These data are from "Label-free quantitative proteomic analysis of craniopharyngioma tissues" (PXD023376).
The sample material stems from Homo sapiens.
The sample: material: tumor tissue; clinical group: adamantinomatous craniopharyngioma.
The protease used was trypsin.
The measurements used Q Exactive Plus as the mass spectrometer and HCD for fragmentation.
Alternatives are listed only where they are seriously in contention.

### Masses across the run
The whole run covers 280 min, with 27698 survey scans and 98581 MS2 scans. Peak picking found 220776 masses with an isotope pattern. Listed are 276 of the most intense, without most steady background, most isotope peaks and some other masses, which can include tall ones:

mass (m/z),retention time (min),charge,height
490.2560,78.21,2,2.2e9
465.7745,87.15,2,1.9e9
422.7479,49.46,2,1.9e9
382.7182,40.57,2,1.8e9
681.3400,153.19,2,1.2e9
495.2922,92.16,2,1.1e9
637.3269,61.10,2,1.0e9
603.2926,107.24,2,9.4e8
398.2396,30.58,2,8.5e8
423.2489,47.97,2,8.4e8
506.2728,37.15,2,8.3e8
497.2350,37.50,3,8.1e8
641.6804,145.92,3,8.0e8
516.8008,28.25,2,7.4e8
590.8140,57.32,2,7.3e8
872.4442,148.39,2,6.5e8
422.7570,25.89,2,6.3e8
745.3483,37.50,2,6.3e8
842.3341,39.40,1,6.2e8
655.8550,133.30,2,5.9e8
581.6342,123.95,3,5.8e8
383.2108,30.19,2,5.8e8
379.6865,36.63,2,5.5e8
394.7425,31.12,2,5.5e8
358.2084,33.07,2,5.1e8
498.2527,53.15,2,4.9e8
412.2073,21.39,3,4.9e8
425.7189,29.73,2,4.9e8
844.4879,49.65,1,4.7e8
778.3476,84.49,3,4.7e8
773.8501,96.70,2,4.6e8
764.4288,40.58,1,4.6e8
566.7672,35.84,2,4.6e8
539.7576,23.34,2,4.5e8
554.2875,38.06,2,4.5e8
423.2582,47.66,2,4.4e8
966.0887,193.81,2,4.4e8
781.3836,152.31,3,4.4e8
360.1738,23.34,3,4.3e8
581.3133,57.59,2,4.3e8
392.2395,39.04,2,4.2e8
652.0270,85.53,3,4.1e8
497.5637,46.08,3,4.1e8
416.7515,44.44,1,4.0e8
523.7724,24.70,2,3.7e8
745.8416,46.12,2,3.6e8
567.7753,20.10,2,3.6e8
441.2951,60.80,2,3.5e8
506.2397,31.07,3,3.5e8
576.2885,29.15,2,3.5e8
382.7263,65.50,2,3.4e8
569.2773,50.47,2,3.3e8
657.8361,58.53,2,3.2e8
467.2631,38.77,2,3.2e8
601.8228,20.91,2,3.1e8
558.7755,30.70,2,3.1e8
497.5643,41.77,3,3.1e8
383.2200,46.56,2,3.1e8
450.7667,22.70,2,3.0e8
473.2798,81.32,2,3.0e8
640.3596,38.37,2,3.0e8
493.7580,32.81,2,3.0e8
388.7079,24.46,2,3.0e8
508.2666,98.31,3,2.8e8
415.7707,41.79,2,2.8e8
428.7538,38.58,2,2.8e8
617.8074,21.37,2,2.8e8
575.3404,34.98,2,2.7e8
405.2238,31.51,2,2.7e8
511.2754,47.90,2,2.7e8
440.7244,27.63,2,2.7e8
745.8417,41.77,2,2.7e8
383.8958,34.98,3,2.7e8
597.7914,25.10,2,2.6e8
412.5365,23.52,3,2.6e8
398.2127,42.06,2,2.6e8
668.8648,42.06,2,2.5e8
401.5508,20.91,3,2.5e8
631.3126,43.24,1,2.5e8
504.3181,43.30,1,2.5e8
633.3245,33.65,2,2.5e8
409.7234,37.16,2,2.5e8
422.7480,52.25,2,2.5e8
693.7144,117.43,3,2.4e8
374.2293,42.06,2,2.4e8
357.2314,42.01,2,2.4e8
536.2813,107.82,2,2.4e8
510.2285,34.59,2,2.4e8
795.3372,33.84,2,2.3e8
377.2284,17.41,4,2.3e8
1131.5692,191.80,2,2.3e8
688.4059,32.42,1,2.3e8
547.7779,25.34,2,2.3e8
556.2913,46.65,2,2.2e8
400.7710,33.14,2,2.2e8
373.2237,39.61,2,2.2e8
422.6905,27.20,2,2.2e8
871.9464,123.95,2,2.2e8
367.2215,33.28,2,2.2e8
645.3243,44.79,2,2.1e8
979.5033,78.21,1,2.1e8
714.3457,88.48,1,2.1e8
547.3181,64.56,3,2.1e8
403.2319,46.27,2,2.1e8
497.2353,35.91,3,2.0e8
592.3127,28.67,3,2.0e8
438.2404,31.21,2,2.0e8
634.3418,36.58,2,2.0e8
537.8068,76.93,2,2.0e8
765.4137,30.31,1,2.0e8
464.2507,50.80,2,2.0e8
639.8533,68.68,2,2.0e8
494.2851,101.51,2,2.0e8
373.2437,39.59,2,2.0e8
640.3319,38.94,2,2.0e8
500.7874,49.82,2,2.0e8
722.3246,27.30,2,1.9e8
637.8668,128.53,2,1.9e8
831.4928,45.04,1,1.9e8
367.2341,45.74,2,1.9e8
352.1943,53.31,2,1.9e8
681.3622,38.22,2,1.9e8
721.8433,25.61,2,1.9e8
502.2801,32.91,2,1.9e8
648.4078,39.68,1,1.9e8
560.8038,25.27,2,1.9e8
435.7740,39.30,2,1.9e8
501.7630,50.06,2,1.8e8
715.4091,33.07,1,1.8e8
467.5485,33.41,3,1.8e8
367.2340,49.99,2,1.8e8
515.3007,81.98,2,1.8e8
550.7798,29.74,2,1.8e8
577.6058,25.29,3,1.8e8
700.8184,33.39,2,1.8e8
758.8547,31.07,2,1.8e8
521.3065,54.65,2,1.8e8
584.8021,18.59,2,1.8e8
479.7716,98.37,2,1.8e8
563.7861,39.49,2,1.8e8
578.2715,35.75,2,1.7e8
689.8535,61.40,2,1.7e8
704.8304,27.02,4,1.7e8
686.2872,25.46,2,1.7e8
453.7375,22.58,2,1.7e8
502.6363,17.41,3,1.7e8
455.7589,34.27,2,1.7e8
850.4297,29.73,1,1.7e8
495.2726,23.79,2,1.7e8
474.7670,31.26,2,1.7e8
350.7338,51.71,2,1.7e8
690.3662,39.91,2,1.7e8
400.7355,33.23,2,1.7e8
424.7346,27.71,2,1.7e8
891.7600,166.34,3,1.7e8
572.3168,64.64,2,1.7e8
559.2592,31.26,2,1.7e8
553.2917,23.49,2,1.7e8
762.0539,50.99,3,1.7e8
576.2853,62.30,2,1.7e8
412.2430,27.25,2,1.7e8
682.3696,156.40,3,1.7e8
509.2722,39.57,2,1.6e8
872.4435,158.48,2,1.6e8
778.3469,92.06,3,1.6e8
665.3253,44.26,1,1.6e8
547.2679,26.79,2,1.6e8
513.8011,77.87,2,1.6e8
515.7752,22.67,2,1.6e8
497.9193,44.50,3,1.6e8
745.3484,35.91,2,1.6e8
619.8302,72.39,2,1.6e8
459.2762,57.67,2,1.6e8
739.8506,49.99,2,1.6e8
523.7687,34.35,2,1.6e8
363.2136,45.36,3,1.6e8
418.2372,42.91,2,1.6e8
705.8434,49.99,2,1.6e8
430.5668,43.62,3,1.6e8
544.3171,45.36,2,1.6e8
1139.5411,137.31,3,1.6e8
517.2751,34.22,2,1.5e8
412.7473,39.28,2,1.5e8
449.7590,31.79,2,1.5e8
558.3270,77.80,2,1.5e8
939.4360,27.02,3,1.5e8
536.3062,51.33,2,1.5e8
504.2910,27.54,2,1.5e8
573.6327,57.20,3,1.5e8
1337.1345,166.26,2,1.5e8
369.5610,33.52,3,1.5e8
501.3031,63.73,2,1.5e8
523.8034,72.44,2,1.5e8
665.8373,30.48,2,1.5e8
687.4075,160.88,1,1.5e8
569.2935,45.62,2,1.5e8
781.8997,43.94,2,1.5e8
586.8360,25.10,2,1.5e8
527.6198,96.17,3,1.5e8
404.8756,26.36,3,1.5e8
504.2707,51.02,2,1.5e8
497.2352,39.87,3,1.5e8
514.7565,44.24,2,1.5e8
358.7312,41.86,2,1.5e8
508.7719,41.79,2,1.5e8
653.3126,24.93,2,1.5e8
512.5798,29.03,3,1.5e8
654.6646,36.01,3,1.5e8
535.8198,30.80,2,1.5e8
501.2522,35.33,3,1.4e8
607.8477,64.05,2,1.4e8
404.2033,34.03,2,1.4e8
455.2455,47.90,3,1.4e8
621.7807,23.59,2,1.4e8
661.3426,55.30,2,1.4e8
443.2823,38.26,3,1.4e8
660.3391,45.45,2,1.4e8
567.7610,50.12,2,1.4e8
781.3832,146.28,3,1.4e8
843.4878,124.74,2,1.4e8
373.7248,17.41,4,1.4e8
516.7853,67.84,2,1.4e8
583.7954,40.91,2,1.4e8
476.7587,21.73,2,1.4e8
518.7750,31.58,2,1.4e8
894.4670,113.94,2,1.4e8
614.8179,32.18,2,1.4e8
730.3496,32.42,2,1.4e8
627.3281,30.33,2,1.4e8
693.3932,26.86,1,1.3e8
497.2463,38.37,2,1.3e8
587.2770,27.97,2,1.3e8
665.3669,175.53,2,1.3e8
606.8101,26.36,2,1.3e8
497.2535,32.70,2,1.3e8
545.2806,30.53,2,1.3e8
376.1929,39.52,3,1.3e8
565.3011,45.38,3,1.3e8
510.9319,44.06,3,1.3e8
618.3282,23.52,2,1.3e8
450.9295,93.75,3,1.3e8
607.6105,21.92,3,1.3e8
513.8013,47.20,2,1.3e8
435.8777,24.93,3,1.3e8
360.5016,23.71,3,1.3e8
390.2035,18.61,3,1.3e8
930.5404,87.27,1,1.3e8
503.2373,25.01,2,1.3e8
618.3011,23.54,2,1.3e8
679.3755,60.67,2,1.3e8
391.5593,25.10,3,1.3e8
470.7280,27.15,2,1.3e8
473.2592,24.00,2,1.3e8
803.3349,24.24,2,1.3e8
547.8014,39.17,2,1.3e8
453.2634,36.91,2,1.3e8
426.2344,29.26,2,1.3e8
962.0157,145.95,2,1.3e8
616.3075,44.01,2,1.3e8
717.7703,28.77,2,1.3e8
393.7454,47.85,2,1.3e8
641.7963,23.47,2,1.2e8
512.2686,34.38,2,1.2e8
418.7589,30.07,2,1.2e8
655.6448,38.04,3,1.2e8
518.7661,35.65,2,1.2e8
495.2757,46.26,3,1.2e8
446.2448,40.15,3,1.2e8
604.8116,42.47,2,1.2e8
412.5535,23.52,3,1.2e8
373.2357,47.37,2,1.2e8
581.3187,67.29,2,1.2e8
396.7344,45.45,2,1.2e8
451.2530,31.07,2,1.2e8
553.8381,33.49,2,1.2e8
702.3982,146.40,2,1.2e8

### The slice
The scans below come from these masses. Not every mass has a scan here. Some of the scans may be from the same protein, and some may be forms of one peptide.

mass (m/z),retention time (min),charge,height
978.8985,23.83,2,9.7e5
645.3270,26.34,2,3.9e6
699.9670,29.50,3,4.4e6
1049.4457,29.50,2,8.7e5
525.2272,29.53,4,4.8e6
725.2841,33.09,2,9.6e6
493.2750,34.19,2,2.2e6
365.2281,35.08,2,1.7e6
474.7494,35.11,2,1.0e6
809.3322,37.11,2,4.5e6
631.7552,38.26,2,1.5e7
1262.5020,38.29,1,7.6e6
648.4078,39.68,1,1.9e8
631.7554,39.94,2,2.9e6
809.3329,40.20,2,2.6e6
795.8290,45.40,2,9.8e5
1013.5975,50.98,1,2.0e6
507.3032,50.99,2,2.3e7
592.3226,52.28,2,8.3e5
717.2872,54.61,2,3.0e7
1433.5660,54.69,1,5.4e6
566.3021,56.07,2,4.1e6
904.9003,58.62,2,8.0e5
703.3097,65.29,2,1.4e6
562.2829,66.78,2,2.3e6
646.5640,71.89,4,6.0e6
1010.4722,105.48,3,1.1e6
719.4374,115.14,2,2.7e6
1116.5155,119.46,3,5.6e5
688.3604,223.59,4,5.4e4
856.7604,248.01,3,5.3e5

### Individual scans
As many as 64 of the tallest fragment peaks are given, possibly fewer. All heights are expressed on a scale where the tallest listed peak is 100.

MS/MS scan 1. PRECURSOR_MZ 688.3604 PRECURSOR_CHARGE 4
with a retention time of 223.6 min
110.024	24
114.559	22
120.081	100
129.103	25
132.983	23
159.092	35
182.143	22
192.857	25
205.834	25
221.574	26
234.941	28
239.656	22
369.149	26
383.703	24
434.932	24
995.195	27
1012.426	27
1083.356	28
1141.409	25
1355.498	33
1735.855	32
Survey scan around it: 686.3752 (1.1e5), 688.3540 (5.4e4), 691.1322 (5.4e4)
First choice: KLMAMQRPGPYDRPGAGRGYNSIGR isolated at M+2 - 55% or another sequence or form - 45%
Source protein: Heterogeneous nuclear ribonucleoprotein H (HNRNPH1, P31943) (or a close relative), if the peptide is right
Assigned peaks: 383.703 y7^2; 1735.855 y16

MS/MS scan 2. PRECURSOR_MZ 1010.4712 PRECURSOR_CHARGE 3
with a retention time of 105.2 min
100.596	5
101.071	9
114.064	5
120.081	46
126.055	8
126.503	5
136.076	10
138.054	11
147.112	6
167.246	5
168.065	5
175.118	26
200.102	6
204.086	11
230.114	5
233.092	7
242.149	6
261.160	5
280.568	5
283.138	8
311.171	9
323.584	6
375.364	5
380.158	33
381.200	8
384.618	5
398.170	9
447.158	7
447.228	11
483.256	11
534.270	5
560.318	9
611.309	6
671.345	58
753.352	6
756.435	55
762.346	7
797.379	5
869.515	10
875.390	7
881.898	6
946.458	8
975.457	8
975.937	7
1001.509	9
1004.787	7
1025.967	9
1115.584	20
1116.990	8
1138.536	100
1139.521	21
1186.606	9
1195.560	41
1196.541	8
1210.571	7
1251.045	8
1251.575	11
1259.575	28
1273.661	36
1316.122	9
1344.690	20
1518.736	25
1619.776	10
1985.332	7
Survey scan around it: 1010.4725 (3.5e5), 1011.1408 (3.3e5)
First choice: RPQPGASGRSTHTDGGGSSPAGEQEPSQHR isolated at M+1 - 25% or another sequence or form - 75%
Source protein: Papilin (PAPLN, O95428), if the peptide is right
Assigned peaks: 175.118 y1; 753.352 y6; 1138.536 y10; 762.346 y15^2; 1139.521 y22^2; 1619.776 b17; 1251.575 b26^2; 101.071 immonium Q

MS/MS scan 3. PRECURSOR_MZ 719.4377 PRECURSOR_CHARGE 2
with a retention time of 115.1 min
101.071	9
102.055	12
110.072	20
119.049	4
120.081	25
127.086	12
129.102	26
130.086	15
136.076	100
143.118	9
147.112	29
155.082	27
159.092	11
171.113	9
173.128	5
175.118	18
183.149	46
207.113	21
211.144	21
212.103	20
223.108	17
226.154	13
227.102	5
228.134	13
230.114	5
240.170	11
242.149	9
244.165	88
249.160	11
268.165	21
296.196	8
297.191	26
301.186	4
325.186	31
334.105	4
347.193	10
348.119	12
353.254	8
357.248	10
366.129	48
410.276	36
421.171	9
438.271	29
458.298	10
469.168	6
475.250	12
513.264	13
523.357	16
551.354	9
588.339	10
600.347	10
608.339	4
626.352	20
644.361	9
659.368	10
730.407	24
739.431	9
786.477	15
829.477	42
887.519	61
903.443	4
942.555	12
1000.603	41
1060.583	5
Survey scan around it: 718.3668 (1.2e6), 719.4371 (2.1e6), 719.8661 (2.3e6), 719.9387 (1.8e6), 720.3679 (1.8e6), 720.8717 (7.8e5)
First choice: LGGPIITTQVTIPK - 99%
Source protein: Heterogeneous nuclear ribonucleoprotein K (HNRNPK, P61978)
Assigned peaks: 147.112 y1; 244.165 y2; 357.248 y3; 458.298 y4; 786.477 y7; 887.519 y8; 1000.603 y9; 171.113 b2; 228.134 b3; 325.186 b4; 438.271 b5; 551.354 b6; 129.102 y1-H2O; 130.086 y1-NH3; 226.154 y2-H2O; 143.118 a2; 297.191 a4; 410.276 a5; 523.357 a6; 212.103 GGP internal; 268.165 GPI internal; 101.071 immonium Q

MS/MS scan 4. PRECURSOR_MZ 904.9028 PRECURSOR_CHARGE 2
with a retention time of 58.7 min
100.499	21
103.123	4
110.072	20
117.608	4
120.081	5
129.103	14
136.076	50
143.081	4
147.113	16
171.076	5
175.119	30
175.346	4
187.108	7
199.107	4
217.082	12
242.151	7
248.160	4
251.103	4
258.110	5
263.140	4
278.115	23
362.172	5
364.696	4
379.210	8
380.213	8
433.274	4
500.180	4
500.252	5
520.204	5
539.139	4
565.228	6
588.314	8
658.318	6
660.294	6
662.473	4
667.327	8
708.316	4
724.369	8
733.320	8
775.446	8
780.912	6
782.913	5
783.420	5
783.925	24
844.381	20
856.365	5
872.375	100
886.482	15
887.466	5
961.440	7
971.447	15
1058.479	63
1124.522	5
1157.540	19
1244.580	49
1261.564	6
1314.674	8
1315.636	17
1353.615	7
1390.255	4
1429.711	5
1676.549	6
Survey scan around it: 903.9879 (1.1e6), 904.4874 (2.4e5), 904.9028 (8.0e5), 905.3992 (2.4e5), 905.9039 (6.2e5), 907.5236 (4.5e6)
First choice: TDYNASVSVPDS[+27.9949]SGPER - 45% or TDYNASVSVPDSS[+27.9949]GPER - 45% or another sequence or form - 10%
The fragments leave the site open.
Source protein: Heterogeneous nuclear ribonucleoprotein K (HNRNPK, P61978)
Assigned peaks (top candidate): 175.119 y1; 660.294 y6; 872.375 y8; 971.447 y9; 1058.479 y10; 1157.540 y11; 1244.580 y12; 1315.636 y13; 658.318 y13^2; 217.082 b2; 565.228 b5; 733.320 b7-H2O; 187.108 SV internal; 278.115 YN internal; 136.076 immonium Y

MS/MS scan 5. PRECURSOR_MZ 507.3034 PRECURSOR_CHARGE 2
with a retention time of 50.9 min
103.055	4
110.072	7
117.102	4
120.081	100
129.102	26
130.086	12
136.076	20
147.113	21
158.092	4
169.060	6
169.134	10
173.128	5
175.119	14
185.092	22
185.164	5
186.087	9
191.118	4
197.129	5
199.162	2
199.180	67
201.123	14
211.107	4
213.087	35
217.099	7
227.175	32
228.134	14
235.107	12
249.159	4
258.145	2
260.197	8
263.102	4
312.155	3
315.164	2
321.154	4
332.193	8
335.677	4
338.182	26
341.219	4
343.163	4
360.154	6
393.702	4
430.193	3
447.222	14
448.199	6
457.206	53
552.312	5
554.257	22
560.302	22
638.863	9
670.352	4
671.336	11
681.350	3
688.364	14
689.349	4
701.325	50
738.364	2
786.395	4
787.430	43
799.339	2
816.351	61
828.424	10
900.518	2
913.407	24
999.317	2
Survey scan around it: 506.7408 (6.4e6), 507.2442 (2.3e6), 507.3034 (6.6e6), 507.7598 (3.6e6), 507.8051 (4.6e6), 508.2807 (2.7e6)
First choice: LIVQIDNAK - 99%
Source protein: Keratin, type I cuticular Ha8 (KRT38, O76015) (or a close relative)
Assigned peaks: 147.113 y1; 332.193 y3; 447.222 y4; 560.302 y5; 688.364 y6; 787.430 y7; 900.518 y8; 227.175 b2; 129.102 y1-H2O; 130.086 y1-NH3; 201.123 y2-NH3; 315.164 y3-NH3; 430.193 y4-NH3; 670.352 y6-H2O; 671.336 y6-NH3; 335.677 y6-H2O^2; 199.180 a2; 341.219 IVQ internal; 343.163 IDN internal
Probably co-isolated: VPDFSEYR, charge 2, m/z 506.74; its peaks: 175.119 y1; 197.129 b2; 312.155 b3; 338.182 y2; 554.257 y4; 701.325 y5; 816.351 y6; 913.407 y7

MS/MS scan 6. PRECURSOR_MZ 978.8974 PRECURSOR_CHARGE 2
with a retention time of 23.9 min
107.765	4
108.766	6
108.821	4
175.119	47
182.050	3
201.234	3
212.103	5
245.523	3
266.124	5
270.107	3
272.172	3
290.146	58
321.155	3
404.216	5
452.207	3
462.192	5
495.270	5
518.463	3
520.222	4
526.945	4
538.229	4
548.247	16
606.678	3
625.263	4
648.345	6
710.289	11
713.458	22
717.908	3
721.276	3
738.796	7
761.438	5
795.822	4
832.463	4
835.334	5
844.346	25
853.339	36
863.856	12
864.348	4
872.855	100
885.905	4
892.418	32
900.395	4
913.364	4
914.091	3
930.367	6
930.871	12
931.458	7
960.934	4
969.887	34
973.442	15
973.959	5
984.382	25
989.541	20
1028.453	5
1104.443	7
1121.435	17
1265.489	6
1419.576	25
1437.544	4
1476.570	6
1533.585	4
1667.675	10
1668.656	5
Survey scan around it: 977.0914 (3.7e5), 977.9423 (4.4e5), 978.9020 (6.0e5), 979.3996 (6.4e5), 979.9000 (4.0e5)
First choice: PDGPGGGPGGSHMGGNYGDDR - 99%
Source protein: RNA-binding protein FUS (FUS, P35637)
Assigned peaks: 175.119 y1; 290.146 y2; 462.192 y4; 625.263 y5; 853.339 y8; 984.382 y9; 1121.435 y10; 1265.489 y12; 1419.576 y14; 710.289 y14^2; 1476.570 y15; 738.796 y15^2; 1533.585 y16; 795.822 y17^2; 844.346 y18^2; 872.855 y19^2; 930.367 y20^2; 270.107 b3; 538.229 b7; 1104.443 b13; 1667.675 b19; 721.276 y6-H2O; 835.334 y8-H2O; 863.856 y19-H2O^2; 864.348 y19-NH3^2; 520.222 b7-H2O; 969.887 parent-H2O^2; 212.103 GPG internal; 930.871 y20^2 isotope

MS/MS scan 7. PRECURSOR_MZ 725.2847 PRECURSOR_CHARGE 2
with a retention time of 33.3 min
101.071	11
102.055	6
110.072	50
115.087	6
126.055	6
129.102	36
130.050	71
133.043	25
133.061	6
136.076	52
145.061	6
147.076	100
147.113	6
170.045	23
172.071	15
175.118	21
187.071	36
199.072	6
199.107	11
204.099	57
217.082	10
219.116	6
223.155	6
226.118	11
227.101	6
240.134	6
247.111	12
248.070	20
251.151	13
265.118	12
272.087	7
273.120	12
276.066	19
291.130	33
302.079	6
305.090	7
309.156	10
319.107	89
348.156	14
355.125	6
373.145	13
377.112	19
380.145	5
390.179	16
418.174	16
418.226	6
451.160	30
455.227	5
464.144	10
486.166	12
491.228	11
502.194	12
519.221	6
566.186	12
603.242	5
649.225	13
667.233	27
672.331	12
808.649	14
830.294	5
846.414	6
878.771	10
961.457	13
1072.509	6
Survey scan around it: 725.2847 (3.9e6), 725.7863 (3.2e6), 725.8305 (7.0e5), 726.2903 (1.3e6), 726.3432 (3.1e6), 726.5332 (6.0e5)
First choice: GNM[+15.9949]VTTYTDC[+57.0215]SGQ - 99%
Source protein: DnaJ homolog subfamily B member 9 (DNAJB9, Q9UBS3)
Assigned peaks: 147.076 y1; 204.099 y2; 291.130 y3; 451.160 y4; 566.186 y5; 667.233 y6; 830.294 y7; 172.071 b2; 319.107 b3; 418.174 b4; 519.221 b5; 130.050 y1-NH3; 187.071 y2-NH3; 273.120 y3-H2O; 649.225 y6-H2O; 302.079 b3-NH3; 455.227 b5-CH4SO; 502.194 b5-NH3; 603.242 b6-NH3; 390.179 a4; 491.228 a5; 145.061 SG internal; 199.072 TD-H2O internal; 217.082 TD internal; 219.116 M[+15.9949]V-CO internal; 247.111 M[+15.9949]V internal; 248.070 C[+57.0215]S internal; 265.118 TY internal; 276.066 DC[+57.0215] internal; 305.090 C[+57.0215]SG internal; 348.156 M[+15.9949]VT internal; 377.112 TDC[+57.0215] internal; 380.145 YTD internal; 464.144 TDC[+57.0215]S internal; 101.071 immonium Q; 133.043 immonium C(cam); 136.076 immonium Y

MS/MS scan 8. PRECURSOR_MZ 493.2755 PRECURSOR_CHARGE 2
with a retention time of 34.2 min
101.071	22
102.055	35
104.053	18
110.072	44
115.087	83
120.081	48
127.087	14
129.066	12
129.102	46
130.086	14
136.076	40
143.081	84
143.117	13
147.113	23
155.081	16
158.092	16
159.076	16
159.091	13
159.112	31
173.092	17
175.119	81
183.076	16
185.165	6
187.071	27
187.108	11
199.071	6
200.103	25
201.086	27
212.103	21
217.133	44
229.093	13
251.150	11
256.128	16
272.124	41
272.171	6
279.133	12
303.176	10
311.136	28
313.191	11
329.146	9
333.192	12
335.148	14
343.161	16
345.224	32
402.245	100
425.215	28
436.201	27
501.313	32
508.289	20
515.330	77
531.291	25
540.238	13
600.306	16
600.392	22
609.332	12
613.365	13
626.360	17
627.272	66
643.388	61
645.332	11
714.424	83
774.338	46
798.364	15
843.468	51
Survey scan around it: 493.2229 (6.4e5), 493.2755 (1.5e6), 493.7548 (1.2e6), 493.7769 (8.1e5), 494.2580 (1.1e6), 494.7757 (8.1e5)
First choice: AAEAQLGGLR - 99%
Source protein: Rootletin (CROCC, Q5TZA2)
Assigned peaks: 175.119 y1; 345.224 y3; 402.245 y4; 515.330 y5; 643.388 y6; 714.424 y7; 843.468 y8; 143.081 b2; 272.124 b3; 343.161 b4; 158.092 y1-NH3; 626.360 y6-NH3; 115.087 a2; 173.092 AE-CO internal; 183.076 AE-H2O internal; 200.103 AQ internal; 201.086 AE internal; 311.136 EAQ-H2O internal; 329.146 EAQ internal; 101.071 immonium Q; 102.055 immonium E

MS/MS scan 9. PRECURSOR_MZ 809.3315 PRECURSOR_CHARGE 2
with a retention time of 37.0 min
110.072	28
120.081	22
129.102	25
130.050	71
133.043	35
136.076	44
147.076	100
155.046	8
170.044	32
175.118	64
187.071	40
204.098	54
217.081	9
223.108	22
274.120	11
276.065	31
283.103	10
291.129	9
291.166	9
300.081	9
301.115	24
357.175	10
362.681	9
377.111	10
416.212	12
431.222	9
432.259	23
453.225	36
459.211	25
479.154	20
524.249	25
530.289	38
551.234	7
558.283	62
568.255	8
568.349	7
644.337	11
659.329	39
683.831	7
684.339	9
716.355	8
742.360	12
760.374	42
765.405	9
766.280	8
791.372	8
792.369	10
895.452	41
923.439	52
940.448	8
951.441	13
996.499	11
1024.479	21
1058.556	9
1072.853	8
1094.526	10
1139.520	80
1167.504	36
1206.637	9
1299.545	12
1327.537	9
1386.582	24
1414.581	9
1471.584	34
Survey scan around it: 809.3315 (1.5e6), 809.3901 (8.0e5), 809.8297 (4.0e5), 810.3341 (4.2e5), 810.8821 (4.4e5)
First choice: RGNMVTTYTDC[+57.0215]S[+27.9949]GQ - 90%
Source protein: DnaJ homolog subfamily B member 9 (DNAJB9, Q9UBS3)
Assigned peaks: 147.076 y1; 204.098 y2; 479.154 y4; 459.211 b4; 558.283 b5; 659.329 b6; 760.374 b7; 923.439 b8; 1024.479 b9; 1139.520 b10; 1299.545 b11; 1414.581 b12; 1471.584 b13; 130.050 y1-NH3; 187.071 y2-NH3; 301.115 y3-H2O; 742.360 b7-H2O; 453.225 b8-H2O^2; 530.289 a5; 1386.582 a12; 217.081 TD internal; 276.065 DC[+57.0215] internal; 377.111 TDC[+57.0215] internal; 133.043 immonium C(cam); 136.076 immonium Y

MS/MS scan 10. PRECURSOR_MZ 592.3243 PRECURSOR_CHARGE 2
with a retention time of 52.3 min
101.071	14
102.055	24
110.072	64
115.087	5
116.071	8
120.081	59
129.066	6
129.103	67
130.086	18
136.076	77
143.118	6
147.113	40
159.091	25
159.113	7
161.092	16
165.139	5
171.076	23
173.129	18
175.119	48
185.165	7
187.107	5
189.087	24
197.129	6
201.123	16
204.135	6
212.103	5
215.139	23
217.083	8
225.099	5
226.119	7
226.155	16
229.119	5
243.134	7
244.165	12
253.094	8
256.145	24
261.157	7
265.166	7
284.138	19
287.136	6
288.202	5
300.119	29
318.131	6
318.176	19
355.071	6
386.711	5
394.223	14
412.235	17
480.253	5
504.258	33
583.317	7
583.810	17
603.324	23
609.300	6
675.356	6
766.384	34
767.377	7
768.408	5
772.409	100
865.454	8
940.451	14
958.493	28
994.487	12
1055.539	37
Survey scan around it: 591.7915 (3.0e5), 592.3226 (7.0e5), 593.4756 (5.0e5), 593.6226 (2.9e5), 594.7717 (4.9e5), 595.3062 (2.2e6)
First choice: KPWPSGGLWR - 99%
Source protein: Papilin (PAPLN, O95428)
Assigned peaks: 175.119 y1; 675.356 y6; 772.409 y7; 386.711 y7^2; 958.493 y8; 1055.539 y9; 226.155 b2; 412.235 b3; 394.223 b3-H2O; 583.317 parent-H2O^2; 583.810 parent-NH3^2; 159.091 immonium W

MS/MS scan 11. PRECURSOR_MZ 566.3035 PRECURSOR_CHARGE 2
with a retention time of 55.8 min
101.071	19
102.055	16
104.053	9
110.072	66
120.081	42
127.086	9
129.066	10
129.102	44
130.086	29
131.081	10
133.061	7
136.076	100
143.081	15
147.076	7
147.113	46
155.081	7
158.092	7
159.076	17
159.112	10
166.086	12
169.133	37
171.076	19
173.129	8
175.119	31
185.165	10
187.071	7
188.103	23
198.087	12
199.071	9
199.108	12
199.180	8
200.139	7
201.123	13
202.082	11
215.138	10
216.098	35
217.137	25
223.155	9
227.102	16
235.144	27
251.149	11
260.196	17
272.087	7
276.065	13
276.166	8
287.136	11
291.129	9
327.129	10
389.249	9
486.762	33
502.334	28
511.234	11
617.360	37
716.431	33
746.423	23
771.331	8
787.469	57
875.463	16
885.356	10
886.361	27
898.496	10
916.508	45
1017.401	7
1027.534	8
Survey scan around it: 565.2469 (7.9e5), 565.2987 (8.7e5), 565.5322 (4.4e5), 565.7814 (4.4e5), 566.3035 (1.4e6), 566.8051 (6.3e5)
First choice: NTEAVDLITR - 99%
Source protein: Large ribosomal subunit protein bL27m (MRPL27, Q9P0M9)
Assigned peaks: 175.119 y1; 276.166 y2; 389.249 y3; 502.334 y4; 617.360 y5; 716.431 y6; 787.469 y7; 916.508 y8; 216.098 b2; 158.092 y1-NH3; 898.496 y8-H2O; 198.087 b2-H2O; 199.071 b2-NH3; 327.129 b3-H2O; 188.103 a2; 102.055 immonium E

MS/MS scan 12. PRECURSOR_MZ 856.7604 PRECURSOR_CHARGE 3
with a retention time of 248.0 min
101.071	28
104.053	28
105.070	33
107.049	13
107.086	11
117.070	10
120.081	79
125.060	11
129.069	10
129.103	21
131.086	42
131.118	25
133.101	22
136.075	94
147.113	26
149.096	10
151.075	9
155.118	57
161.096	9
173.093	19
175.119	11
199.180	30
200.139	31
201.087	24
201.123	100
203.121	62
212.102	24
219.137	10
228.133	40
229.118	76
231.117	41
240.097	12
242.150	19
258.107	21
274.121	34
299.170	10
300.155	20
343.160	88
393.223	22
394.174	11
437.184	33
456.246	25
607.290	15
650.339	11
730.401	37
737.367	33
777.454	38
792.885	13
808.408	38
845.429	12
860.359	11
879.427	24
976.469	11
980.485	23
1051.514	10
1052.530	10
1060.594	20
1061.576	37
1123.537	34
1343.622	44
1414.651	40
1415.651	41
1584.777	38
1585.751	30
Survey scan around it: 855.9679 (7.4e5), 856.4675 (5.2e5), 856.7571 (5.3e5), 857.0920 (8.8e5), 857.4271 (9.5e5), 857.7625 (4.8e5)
First choice: DLNLAGTAEVGLAGYFMDHTVAFR - 99%
Source protein: Serine--tRNA ligase, mitochondrial (SARS2, Q9NP81)
Assigned peaks: 175.119 y1; 393.223 y3; 730.401 y6; 845.429 y7; 976.469 y8; 1123.537 y9; 1343.622 y11; 1414.651 y12; 1584.777 y14; 792.885 y14^2; 229.118 b2; 343.160 b3; 456.246 b4; 201.123 a2; 173.093 TA internal; 200.139 LN-CO internal; 201.087 AE internal; 228.133 LN internal; 242.150 LAG internal; 299.170 NLA internal; 300.155 AEV internal; 104.053 immonium M; 120.081 immonium F; 136.075 immonium Y; 1415.651 y12 isotope

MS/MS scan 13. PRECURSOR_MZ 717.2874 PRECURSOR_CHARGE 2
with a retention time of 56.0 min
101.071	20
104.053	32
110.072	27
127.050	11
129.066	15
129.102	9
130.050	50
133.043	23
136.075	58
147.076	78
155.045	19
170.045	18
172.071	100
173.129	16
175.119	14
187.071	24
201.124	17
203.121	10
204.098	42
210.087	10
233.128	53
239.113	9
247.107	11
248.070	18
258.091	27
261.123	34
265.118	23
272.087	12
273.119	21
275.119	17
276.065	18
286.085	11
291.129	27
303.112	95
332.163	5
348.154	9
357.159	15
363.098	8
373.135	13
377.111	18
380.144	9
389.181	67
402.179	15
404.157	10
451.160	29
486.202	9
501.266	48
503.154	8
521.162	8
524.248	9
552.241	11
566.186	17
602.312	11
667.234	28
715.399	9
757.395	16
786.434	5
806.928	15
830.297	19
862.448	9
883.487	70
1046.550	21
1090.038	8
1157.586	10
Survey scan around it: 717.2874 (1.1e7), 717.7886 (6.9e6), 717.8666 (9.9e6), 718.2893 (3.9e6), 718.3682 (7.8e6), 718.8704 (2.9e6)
Compared with scan 7, the neutral mass is about 15.99 Da lighter. The peaks in common include that scan's b2, y1, y2, y3, y4, y5, y6 and y7. Shifted by that mass: scan 7's b3 to 303.112, b4 to 402.179.
First choice: GNMVTTYTDC[+57.0215]SGQ - 99%
Source protein: DnaJ homolog subfamily B member 9 (DNAJB9, Q9UBS3)
Assigned peaks: 147.076 y1; 204.098 y2; 291.129 y3; 451.160 y4; 566.186 y5; 667.234 y6; 830.297 y7; 172.071 b2; 303.112 b3; 402.179 b4; 129.066 y1-H2O; 130.050 y1-NH3; 187.071 y2-NH3; 273.119 y3-H2O; 155.045 b2-NH3; 286.085 b3-NH3; 486.202 b5-NH3; 275.119 a3; 173.129 VT-CO internal; 201.124 VT internal; 247.107 TY-H2O internal; 248.070 C[+57.0215]S internal; 265.118 TY internal; 276.065 DC[+57.0215] internal; 332.163 MVT internal; 363.098 DC[+57.0215]S internal; 377.111 TDC[+57.0215] internal; 380.144 YTD internal; 101.071 immonium Q; 104.053 immonium M; 133.043 immonium C(cam); 136.075 immonium Y
Probably co-isolated: PYQYPALTPEQK, charge 2, m/z 717.87; its peaks: 261.123 b2; 389.181 b3; 501.266 y4; 552.241 b4; 602.312 y5; 715.399 y6; 786.434 y7; 883.487 y8; 1046.550 y9

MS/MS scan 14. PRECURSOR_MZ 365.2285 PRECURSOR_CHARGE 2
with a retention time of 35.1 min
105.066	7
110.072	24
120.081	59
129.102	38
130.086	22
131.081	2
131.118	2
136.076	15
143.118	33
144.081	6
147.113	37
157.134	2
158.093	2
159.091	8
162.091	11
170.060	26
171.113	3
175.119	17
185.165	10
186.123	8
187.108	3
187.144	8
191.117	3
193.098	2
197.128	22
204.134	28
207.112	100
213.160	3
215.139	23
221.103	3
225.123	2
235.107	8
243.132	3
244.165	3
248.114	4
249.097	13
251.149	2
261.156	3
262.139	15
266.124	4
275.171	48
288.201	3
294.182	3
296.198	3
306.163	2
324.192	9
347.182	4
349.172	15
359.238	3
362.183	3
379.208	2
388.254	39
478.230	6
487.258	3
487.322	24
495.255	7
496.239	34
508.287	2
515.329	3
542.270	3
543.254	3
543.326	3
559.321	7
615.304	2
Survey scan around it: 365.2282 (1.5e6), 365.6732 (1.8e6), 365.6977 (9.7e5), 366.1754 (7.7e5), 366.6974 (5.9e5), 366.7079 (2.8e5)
First choice: ELVLAGK - 99%
Source protein: Dynactin subunit 4 (DCTN4, Q9UJW0)
Assigned peaks: 147.113 y1; 204.134 y2; 275.171 y3; 388.254 y4; 487.322 y5; 244.165 y5^2; 243.132 b2; 129.102 y1-H2O; 130.086 y1-NH3; 186.123 y2-H2O; 187.108 y2-NH3; 225.123 b2-H2O; 324.192 b3-H2O; 215.139 a2

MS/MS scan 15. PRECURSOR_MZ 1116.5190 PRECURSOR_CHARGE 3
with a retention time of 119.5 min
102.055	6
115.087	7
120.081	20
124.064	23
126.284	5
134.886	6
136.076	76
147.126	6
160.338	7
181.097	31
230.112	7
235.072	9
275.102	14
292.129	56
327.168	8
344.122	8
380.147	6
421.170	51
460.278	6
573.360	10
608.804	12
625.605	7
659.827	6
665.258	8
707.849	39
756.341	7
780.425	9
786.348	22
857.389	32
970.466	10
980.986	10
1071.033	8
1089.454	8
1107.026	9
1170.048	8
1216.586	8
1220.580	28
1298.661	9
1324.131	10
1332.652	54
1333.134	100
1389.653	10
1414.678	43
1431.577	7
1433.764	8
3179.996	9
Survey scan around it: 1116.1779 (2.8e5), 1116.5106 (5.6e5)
First choice: TVTTVETQNLEGLHHDGQFC[+57.0215]HKPC[+57.0215]PPGER isolated at M+3 - 20% or TVTTVETQNLEGLHHDGQ[+0.9840]FC[+57.0215]HKPC[+57.0215]PPGER isolated at M+2 - 10% or TVTTVETQN[+0.9840]LEGLHHDGQFC[+57.0215]HKPC[+57.0215]PPGER isolated at M+2 - 10% or another sequence or form - 60%
The extra dalton could be deamidation or an isotope peak.
Source protein: Tumor necrosis factor receptor superfamily member 6 (FAS, P25445), if the peptide is right
Assigned peaks (top candidate): 181.097 y3^2; 1216.586 b11; 980.986 b18^2; 102.055 immonium E; 120.081 immonium F

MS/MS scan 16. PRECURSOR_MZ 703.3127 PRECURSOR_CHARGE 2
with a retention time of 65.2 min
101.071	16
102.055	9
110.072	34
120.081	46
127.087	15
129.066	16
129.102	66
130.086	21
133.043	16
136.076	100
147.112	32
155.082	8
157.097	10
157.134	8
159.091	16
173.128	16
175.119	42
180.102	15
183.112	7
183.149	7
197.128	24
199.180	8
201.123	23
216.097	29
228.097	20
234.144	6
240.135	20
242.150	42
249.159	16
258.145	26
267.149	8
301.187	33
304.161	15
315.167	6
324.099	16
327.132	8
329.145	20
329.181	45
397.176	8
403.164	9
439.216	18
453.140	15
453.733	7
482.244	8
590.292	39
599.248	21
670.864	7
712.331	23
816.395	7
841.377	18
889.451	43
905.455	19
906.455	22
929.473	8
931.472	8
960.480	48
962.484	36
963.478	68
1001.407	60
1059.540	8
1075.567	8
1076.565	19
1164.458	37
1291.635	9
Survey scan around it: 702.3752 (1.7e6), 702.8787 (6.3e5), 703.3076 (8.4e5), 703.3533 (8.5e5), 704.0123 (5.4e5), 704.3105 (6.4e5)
First choice: GALYC[+57.0215]ELC[+57.0215]YEK - 99%
Source protein: PDZ and LIM domain protein 5 (PDLIM5, Q96HC4)
Assigned peaks: 147.112 y1; 439.216 y3; 599.248 y4; 712.331 y5; 841.377 y6; 1001.407 y7; 1164.458 y8; 129.066 b2; 242.150 b3; 129.102 y1-H2O; 130.086 y1-NH3; 258.145 y2-H2O; 101.071 a2; 403.164 C[+57.0215]EL internal; 453.140 YC[+57.0215]E internal; 102.055 immonium E; 133.043 immonium C(cam); 136.076 immonium Y

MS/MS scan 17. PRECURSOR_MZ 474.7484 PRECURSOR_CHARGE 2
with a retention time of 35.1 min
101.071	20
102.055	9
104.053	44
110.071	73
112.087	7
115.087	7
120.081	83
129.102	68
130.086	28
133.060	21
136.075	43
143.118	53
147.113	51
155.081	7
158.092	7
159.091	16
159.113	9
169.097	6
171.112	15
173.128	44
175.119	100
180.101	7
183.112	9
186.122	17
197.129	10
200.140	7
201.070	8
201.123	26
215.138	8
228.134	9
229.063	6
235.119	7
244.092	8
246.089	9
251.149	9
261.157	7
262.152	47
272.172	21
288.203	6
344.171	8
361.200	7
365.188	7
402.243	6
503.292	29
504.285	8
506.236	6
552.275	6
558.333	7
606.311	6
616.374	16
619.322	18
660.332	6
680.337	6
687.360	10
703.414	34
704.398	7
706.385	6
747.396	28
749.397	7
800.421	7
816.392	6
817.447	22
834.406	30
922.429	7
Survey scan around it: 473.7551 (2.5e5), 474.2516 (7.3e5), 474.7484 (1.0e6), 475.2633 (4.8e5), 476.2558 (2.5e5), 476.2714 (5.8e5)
First choice: MNSLTLNR - 99%
Source protein: Conserved oligomeric Golgi complex subunit 8 (COG8, Q96MW5)
Assigned peaks: 175.119 y1; 402.243 y3; 503.292 y4; 616.374 y5; 703.414 y6; 817.447 y7; 246.089 b2; 660.332 b6; 158.092 y1-NH3; 800.421 y7-NH3; 229.063 b2-NH3; 104.053 immonium M; 112.087 immonium R-NH3

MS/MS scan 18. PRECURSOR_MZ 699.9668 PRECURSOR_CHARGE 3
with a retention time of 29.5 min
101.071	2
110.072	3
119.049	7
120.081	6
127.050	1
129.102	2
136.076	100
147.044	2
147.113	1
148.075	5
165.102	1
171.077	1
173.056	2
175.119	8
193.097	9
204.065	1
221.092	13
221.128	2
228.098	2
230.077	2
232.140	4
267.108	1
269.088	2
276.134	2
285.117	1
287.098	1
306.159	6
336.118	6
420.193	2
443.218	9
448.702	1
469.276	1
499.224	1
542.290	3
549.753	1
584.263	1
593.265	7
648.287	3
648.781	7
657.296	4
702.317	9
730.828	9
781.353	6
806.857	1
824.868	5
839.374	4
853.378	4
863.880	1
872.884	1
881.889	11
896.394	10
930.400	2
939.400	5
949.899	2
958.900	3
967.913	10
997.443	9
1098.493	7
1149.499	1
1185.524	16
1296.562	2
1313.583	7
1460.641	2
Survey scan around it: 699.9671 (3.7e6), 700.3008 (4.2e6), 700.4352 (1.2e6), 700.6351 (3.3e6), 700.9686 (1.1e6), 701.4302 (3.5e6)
First choice: YGDGGSTFQSTTGHC[+57.0215]VHMR - 99%
Source protein: Heterogeneous nuclear ribonucleoprotein H (HNRNPH1, P31943)
Assigned peaks: 175.119 y1; 306.159 y2; 443.218 y3; 542.290 y4; 702.317 y5; 839.374 y6; 420.193 y6^2; 896.394 y7; 448.702 y7^2; 997.443 y8; 499.224 y8^2; 1098.493 y9; 549.753 y9^2; 1185.524 y10; 593.265 y10^2; 1313.583 y11; 657.296 y11^2; 1460.641 y12; 730.828 y12^2; 781.353 y13^2; 824.868 y14^2; 853.378 y15^2; 881.889 y16^2; 939.400 y17^2; 967.913 y18^2; 221.092 b2; 336.118 b3; 584.263 y10-H2O^2; 1296.562 y11-NH3; 648.287 y11-H2O^2; 648.781 y11-NH3^2; 872.884 y16-H2O^2; 930.400 y17-H2O^2; 958.900 y18-H2O^2; 193.097 a2; 173.056 GD internal; 230.077 GDG internal; 276.134 FQ internal; 287.098 GDGG internal; 101.071 immonium Q; 110.072 immonium H; 120.081 immonium F; 136.076 immonium Y

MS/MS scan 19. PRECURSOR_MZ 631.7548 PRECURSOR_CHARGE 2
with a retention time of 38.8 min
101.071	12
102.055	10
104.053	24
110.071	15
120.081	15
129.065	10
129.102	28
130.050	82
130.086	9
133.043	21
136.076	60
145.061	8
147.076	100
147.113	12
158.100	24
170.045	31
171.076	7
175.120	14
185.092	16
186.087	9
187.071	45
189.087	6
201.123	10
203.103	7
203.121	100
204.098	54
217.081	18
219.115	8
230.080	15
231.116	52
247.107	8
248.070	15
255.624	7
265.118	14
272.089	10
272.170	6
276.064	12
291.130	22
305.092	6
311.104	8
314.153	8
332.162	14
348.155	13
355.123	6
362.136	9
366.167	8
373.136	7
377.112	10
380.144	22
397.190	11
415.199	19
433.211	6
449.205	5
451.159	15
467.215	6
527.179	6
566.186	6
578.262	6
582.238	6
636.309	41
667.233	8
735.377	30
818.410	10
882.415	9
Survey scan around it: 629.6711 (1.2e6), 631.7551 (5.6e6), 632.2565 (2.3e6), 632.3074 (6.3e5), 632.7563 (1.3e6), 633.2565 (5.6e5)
Against scan 13, this peptide measures about 171.07 Da lighter. The peaks in common include that scan's y1, y2, y3, y4, y5 and y6. Shifted by that mass: scan 13's b4 to 231.116 (b2 here).
First choice: MVTTYTDC[+57.0215]SGQ - 99%
Source protein: DnaJ homolog subfamily B member 9 (DNAJB9, Q9UBS3)
Assigned peaks: 147.076 y1; 204.098 y2; 291.130 y3; 451.159 y4; 566.186 y5; 667.233 y6; 231.116 b2; 332.162 b3; 433.211 b4; 129.065 y1-H2O; 130.050 y1-NH3; 186.087 y2-H2O; 187.071 y2-NH3; 314.153 b3-H2O; 415.199 b4-H2O; 578.262 b5-H2O; 203.121 a2; 145.061 SG internal; 185.092 TT-H2O internal; 189.087 TD-CO internal; 201.123 VT internal; 203.103 TT internal; 217.081 TD internal; 247.107 TY-H2O internal; 248.070 C[+57.0215]S internal; 265.118 TY internal; 276.064 DC[+57.0215] internal; 305.092 C[+57.0215]SG internal; 348.155 TTY-H2O internal; 362.136 YTD-H2O internal; 366.167 TTY internal; 377.112 TDC[+57.0215] internal; 380.144 YTD internal; 467.215 TTYT internal; 101.071 immonium Q; 104.053 immonium M; 133.043 immonium C(cam); 136.076 immonium Y

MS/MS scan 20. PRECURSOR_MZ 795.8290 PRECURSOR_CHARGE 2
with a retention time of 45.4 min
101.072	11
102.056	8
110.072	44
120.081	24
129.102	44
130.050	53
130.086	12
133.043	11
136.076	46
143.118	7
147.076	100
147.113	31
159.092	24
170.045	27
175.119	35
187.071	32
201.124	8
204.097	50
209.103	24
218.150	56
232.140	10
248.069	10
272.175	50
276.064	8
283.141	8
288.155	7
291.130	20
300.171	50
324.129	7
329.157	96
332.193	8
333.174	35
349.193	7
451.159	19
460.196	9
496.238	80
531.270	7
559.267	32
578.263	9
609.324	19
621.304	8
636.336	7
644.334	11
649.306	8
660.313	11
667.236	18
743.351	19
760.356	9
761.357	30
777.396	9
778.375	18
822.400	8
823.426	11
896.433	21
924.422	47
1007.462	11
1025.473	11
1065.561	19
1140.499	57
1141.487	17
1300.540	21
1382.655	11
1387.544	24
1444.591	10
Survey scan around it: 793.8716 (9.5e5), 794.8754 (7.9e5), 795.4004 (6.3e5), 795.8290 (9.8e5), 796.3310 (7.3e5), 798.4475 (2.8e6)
Against scan 9, this peptide measures about 27.01 Da lighter. Shared peaks include scan 9's y1 and y2. Moved by the same mass: scan 9's b13 to 1444.591.
First choice: RGN[+0.9840]MVTTYTDC[+57.0215]SGQ - 98%
Source protein: DnaJ homolog subfamily B member 9 (DNAJB9, Q9UBS3)
Assigned peaks: 147.076 y1; 204.097 y2; 291.130 y3; 451.159 y4; 667.236 y6; 329.157 b3; 460.196 b4; 559.267 b5; 660.313 b6; 761.357 b7; 924.422 b8; 1025.473 b9; 1140.499 b10; 1300.540 b11; 1444.591 b13; 130.050 y1-NH3; 187.071 y2-NH3; 743.351 b7-H2O; 1007.462 b9-H2O; 531.270 a5; 896.433 a8; 201.124 VT internal; 248.069 C[+57.0215]S internal; 276.064 DC[+57.0215] internal; 101.072 immonium Q; 133.043 immonium C(cam); 136.076 immonium Y

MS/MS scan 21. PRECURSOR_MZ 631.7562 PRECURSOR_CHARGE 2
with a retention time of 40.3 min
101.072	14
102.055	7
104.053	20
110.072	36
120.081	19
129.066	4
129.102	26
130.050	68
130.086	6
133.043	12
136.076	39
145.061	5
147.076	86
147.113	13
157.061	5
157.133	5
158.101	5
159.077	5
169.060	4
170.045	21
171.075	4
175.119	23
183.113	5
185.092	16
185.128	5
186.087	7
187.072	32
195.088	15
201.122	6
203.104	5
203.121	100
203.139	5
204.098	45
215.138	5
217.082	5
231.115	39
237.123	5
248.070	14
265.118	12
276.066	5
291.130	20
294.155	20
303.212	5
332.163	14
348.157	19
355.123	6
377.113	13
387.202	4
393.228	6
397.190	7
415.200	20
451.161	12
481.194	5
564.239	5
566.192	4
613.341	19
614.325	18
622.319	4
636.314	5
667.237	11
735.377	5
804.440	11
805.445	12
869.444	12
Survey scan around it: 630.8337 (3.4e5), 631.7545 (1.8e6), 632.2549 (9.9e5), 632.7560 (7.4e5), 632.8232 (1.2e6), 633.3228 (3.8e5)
Same precursor as scan 19, but 2 min later. The peaks in common include scan 19's b2, b3, y1, y2, y3, y4, y5 and y6.
First choice: MVTTYTDC[+57.0215]SGQ - 99%
Source protein: DnaJ homolog subfamily B member 9 (DNAJB9, Q9UBS3)
Assigned peaks: 147.076 y1; 204.098 y2; 291.130 y3; 451.161 y4; 566.192 y5; 667.237 y6; 231.115 b2; 332.163 b3; 129.066 y1-H2O; 130.050 y1-NH3; 186.087 y2-H2O; 187.072 y2-NH3; 415.200 b4-H2O; 203.121 a2; 145.061 SG internal; 183.113 VT-H2O internal; 185.092 TT-H2O internal; 201.122 VT internal; 203.104 TT internal; 217.082 TD internal; 237.123 TY-CO internal; 248.070 C[+57.0215]S internal; 265.118 TY internal; 276.066 DC[+57.0215] internal; 377.113 TDC[+57.0215] internal; 481.194 TYTD internal; 101.072 immonium Q; 104.053 immonium M; 133.043 immonium C(cam); 136.076 immonium Y

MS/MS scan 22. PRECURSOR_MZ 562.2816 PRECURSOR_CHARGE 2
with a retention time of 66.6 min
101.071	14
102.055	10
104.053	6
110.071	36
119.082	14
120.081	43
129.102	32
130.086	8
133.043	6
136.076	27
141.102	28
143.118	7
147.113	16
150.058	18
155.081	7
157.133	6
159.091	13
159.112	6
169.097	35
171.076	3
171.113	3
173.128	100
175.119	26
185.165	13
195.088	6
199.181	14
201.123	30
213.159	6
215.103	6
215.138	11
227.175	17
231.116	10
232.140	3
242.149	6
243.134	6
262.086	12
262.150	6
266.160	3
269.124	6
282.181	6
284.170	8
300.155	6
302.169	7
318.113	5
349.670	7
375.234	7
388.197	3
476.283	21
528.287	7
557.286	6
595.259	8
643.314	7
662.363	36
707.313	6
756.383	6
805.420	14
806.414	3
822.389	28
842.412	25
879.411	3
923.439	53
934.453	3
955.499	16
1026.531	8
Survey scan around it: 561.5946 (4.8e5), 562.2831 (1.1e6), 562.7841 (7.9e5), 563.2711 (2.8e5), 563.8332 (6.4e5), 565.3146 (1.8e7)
First choice: SITC[+57.0215]WTLSR - 98%
Source protein: Transportin-1 (TNPO1, Q92973)
Assigned peaks: 175.119 y1; 262.150 y2; 375.234 y3; 476.283 y4; 662.363 y5; 822.389 y6; 923.439 y7; 201.123 b2; 302.169 b3; 173.128 a2; 133.043 immonium C(cam); 159.091 immonium W

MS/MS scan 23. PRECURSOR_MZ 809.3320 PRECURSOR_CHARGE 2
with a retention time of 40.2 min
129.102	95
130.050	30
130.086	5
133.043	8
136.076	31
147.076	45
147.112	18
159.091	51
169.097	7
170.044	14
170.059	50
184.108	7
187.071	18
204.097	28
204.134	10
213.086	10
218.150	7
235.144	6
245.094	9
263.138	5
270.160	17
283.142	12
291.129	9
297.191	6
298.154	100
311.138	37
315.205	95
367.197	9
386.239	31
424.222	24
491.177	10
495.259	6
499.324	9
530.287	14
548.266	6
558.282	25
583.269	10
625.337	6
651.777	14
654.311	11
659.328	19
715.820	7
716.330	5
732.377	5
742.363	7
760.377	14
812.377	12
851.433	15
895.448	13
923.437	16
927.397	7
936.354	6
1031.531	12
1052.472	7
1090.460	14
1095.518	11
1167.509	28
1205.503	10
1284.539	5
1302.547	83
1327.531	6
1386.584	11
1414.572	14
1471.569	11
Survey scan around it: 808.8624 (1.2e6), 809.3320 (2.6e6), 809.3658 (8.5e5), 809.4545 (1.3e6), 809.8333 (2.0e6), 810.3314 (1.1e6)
The same precursor as scan 9, but 3 min later. A modification may sit on another residue here, which would move the fragments between the two sites. Recurring here: that scan's b5, b6, b7, b8, b12, y1 and y2.
First choice: RGNMVTTYT[+27.9949]DC[+57.0215]SGQ - 90%
Source protein: DnaJ homolog subfamily B member 9 (DNAJB9, Q9UBS3)
Assigned peaks: 147.076 y1; 204.097 y2; 291.129 y3; 558.282 b5; 659.328 b6; 760.377 b7; 923.437 b8; 1052.472 b9; 1167.509 b10; 1327.531 b11; 1414.572 b12; 130.050 y1-NH3; 187.071 y2-NH3; 742.363 b7-H2O; 530.287 a5; 732.377 a7; 895.448 a8; 1386.584 a12; 133.043 immonium C(cam); 136.076 immonium Y

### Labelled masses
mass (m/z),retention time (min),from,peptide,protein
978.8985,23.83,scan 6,PDGPGGGPGGSHMGGNYGDDR,FUS
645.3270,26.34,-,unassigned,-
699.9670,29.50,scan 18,YGDGGSTFQSTTGHC[+57.0215]VHMR,HNRNPH1
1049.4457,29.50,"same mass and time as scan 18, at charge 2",YGDGGSTFQSTTGHC[+57.0215]VHMR,HNRNPH1
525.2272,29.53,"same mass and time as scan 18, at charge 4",YGDGGSTFQSTTGHC[+57.0215]VHMR,HNRNPH1
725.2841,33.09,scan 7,GNM[+15.9949]VTTYTDC[+57.0215]SGQ,DNAJB9
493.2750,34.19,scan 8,AAEAQLGGLR,CROCC
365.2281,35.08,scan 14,ELVLAGK,DCTN4
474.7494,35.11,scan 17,MNSLTLNR,COG8
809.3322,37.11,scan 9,RGNMVTTYTDC[+57.0215]S[+27.9949]GQ,DNAJB9
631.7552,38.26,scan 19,MVTTYTDC[+57.0215]SGQ,DNAJB9
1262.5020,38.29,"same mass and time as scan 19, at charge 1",MVTTYTDC[+57.0215]SGQ,DNAJB9
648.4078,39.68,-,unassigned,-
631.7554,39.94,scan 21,MVTTYTDC[+57.0215]SGQ,DNAJB9
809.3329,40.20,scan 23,RGNMVTTYT[+27.9949]DC[+57.0215]SGQ,DNAJB9
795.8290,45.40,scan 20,RGN[+0.9840]MVTTYTDC[+57.0215]SGQ,DNAJB9
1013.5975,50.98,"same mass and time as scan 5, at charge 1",LIVQIDNAK,KRT38 (or a close relative)
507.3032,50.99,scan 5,LIVQIDNAK,KRT38 (or a close relative)
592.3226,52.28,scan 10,KPWPSGGLWR,PAPLN
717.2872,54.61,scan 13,GNMVTTYTDC[+57.0215]SGQ,DNAJB9
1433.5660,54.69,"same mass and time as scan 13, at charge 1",GNMVTTYTDC[+57.0215]SGQ,DNAJB9
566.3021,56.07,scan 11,NTEAVDLITR,MRPL27
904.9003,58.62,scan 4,TDYNASVSVPDS[+27.9949]SGPER (site uncertain),HNRNPK
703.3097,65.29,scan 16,GALYC[+57.0215]ELC[+57.0215]YEK,PDLIM5
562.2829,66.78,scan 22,SITC[+57.0215]WTLSR,TNPO1
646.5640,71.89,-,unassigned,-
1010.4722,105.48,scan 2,RPQPGASGRSTHTDGGGSSPAGEQEPSQHR isolated at M+1 (only a guess),"PAPLN, if the peptide is right"
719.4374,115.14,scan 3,LGGPIITTQVTIPK,HNRNPK
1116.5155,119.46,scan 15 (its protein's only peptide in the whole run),TVTTVETQNLEGLHHDGQFC[+57.0215]HKPC[+57.0215]PPGER isolated at M+3 (only a guess),"FAS, if the peptide is right (rests on one peptide)"
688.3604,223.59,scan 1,KLMAMQRPGPYDRPGAGRGYNSIGR isolated at M+2 (uncertain),"HNRNPH1 (or a close relative), if the peptide is right"
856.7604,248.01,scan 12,DLNLAGTAEVGLAGYFMDHTVAFR,SARS2

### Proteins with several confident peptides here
- Scans 3 and 4: 2 peptides of Heterogeneous nuclear ribonucleoprotein K (HNRNPK, P61978). These scans cover residues 70-86 and 383-396 of its 463 residues.
- Scans 7, 9, 13, 19, 20, 21 and 23: 3 peptides of DnaJ homolog subfamily B member 9 (DNAJB9, Q9UBS3). These scans cover residues 210-223 of its 223 residues.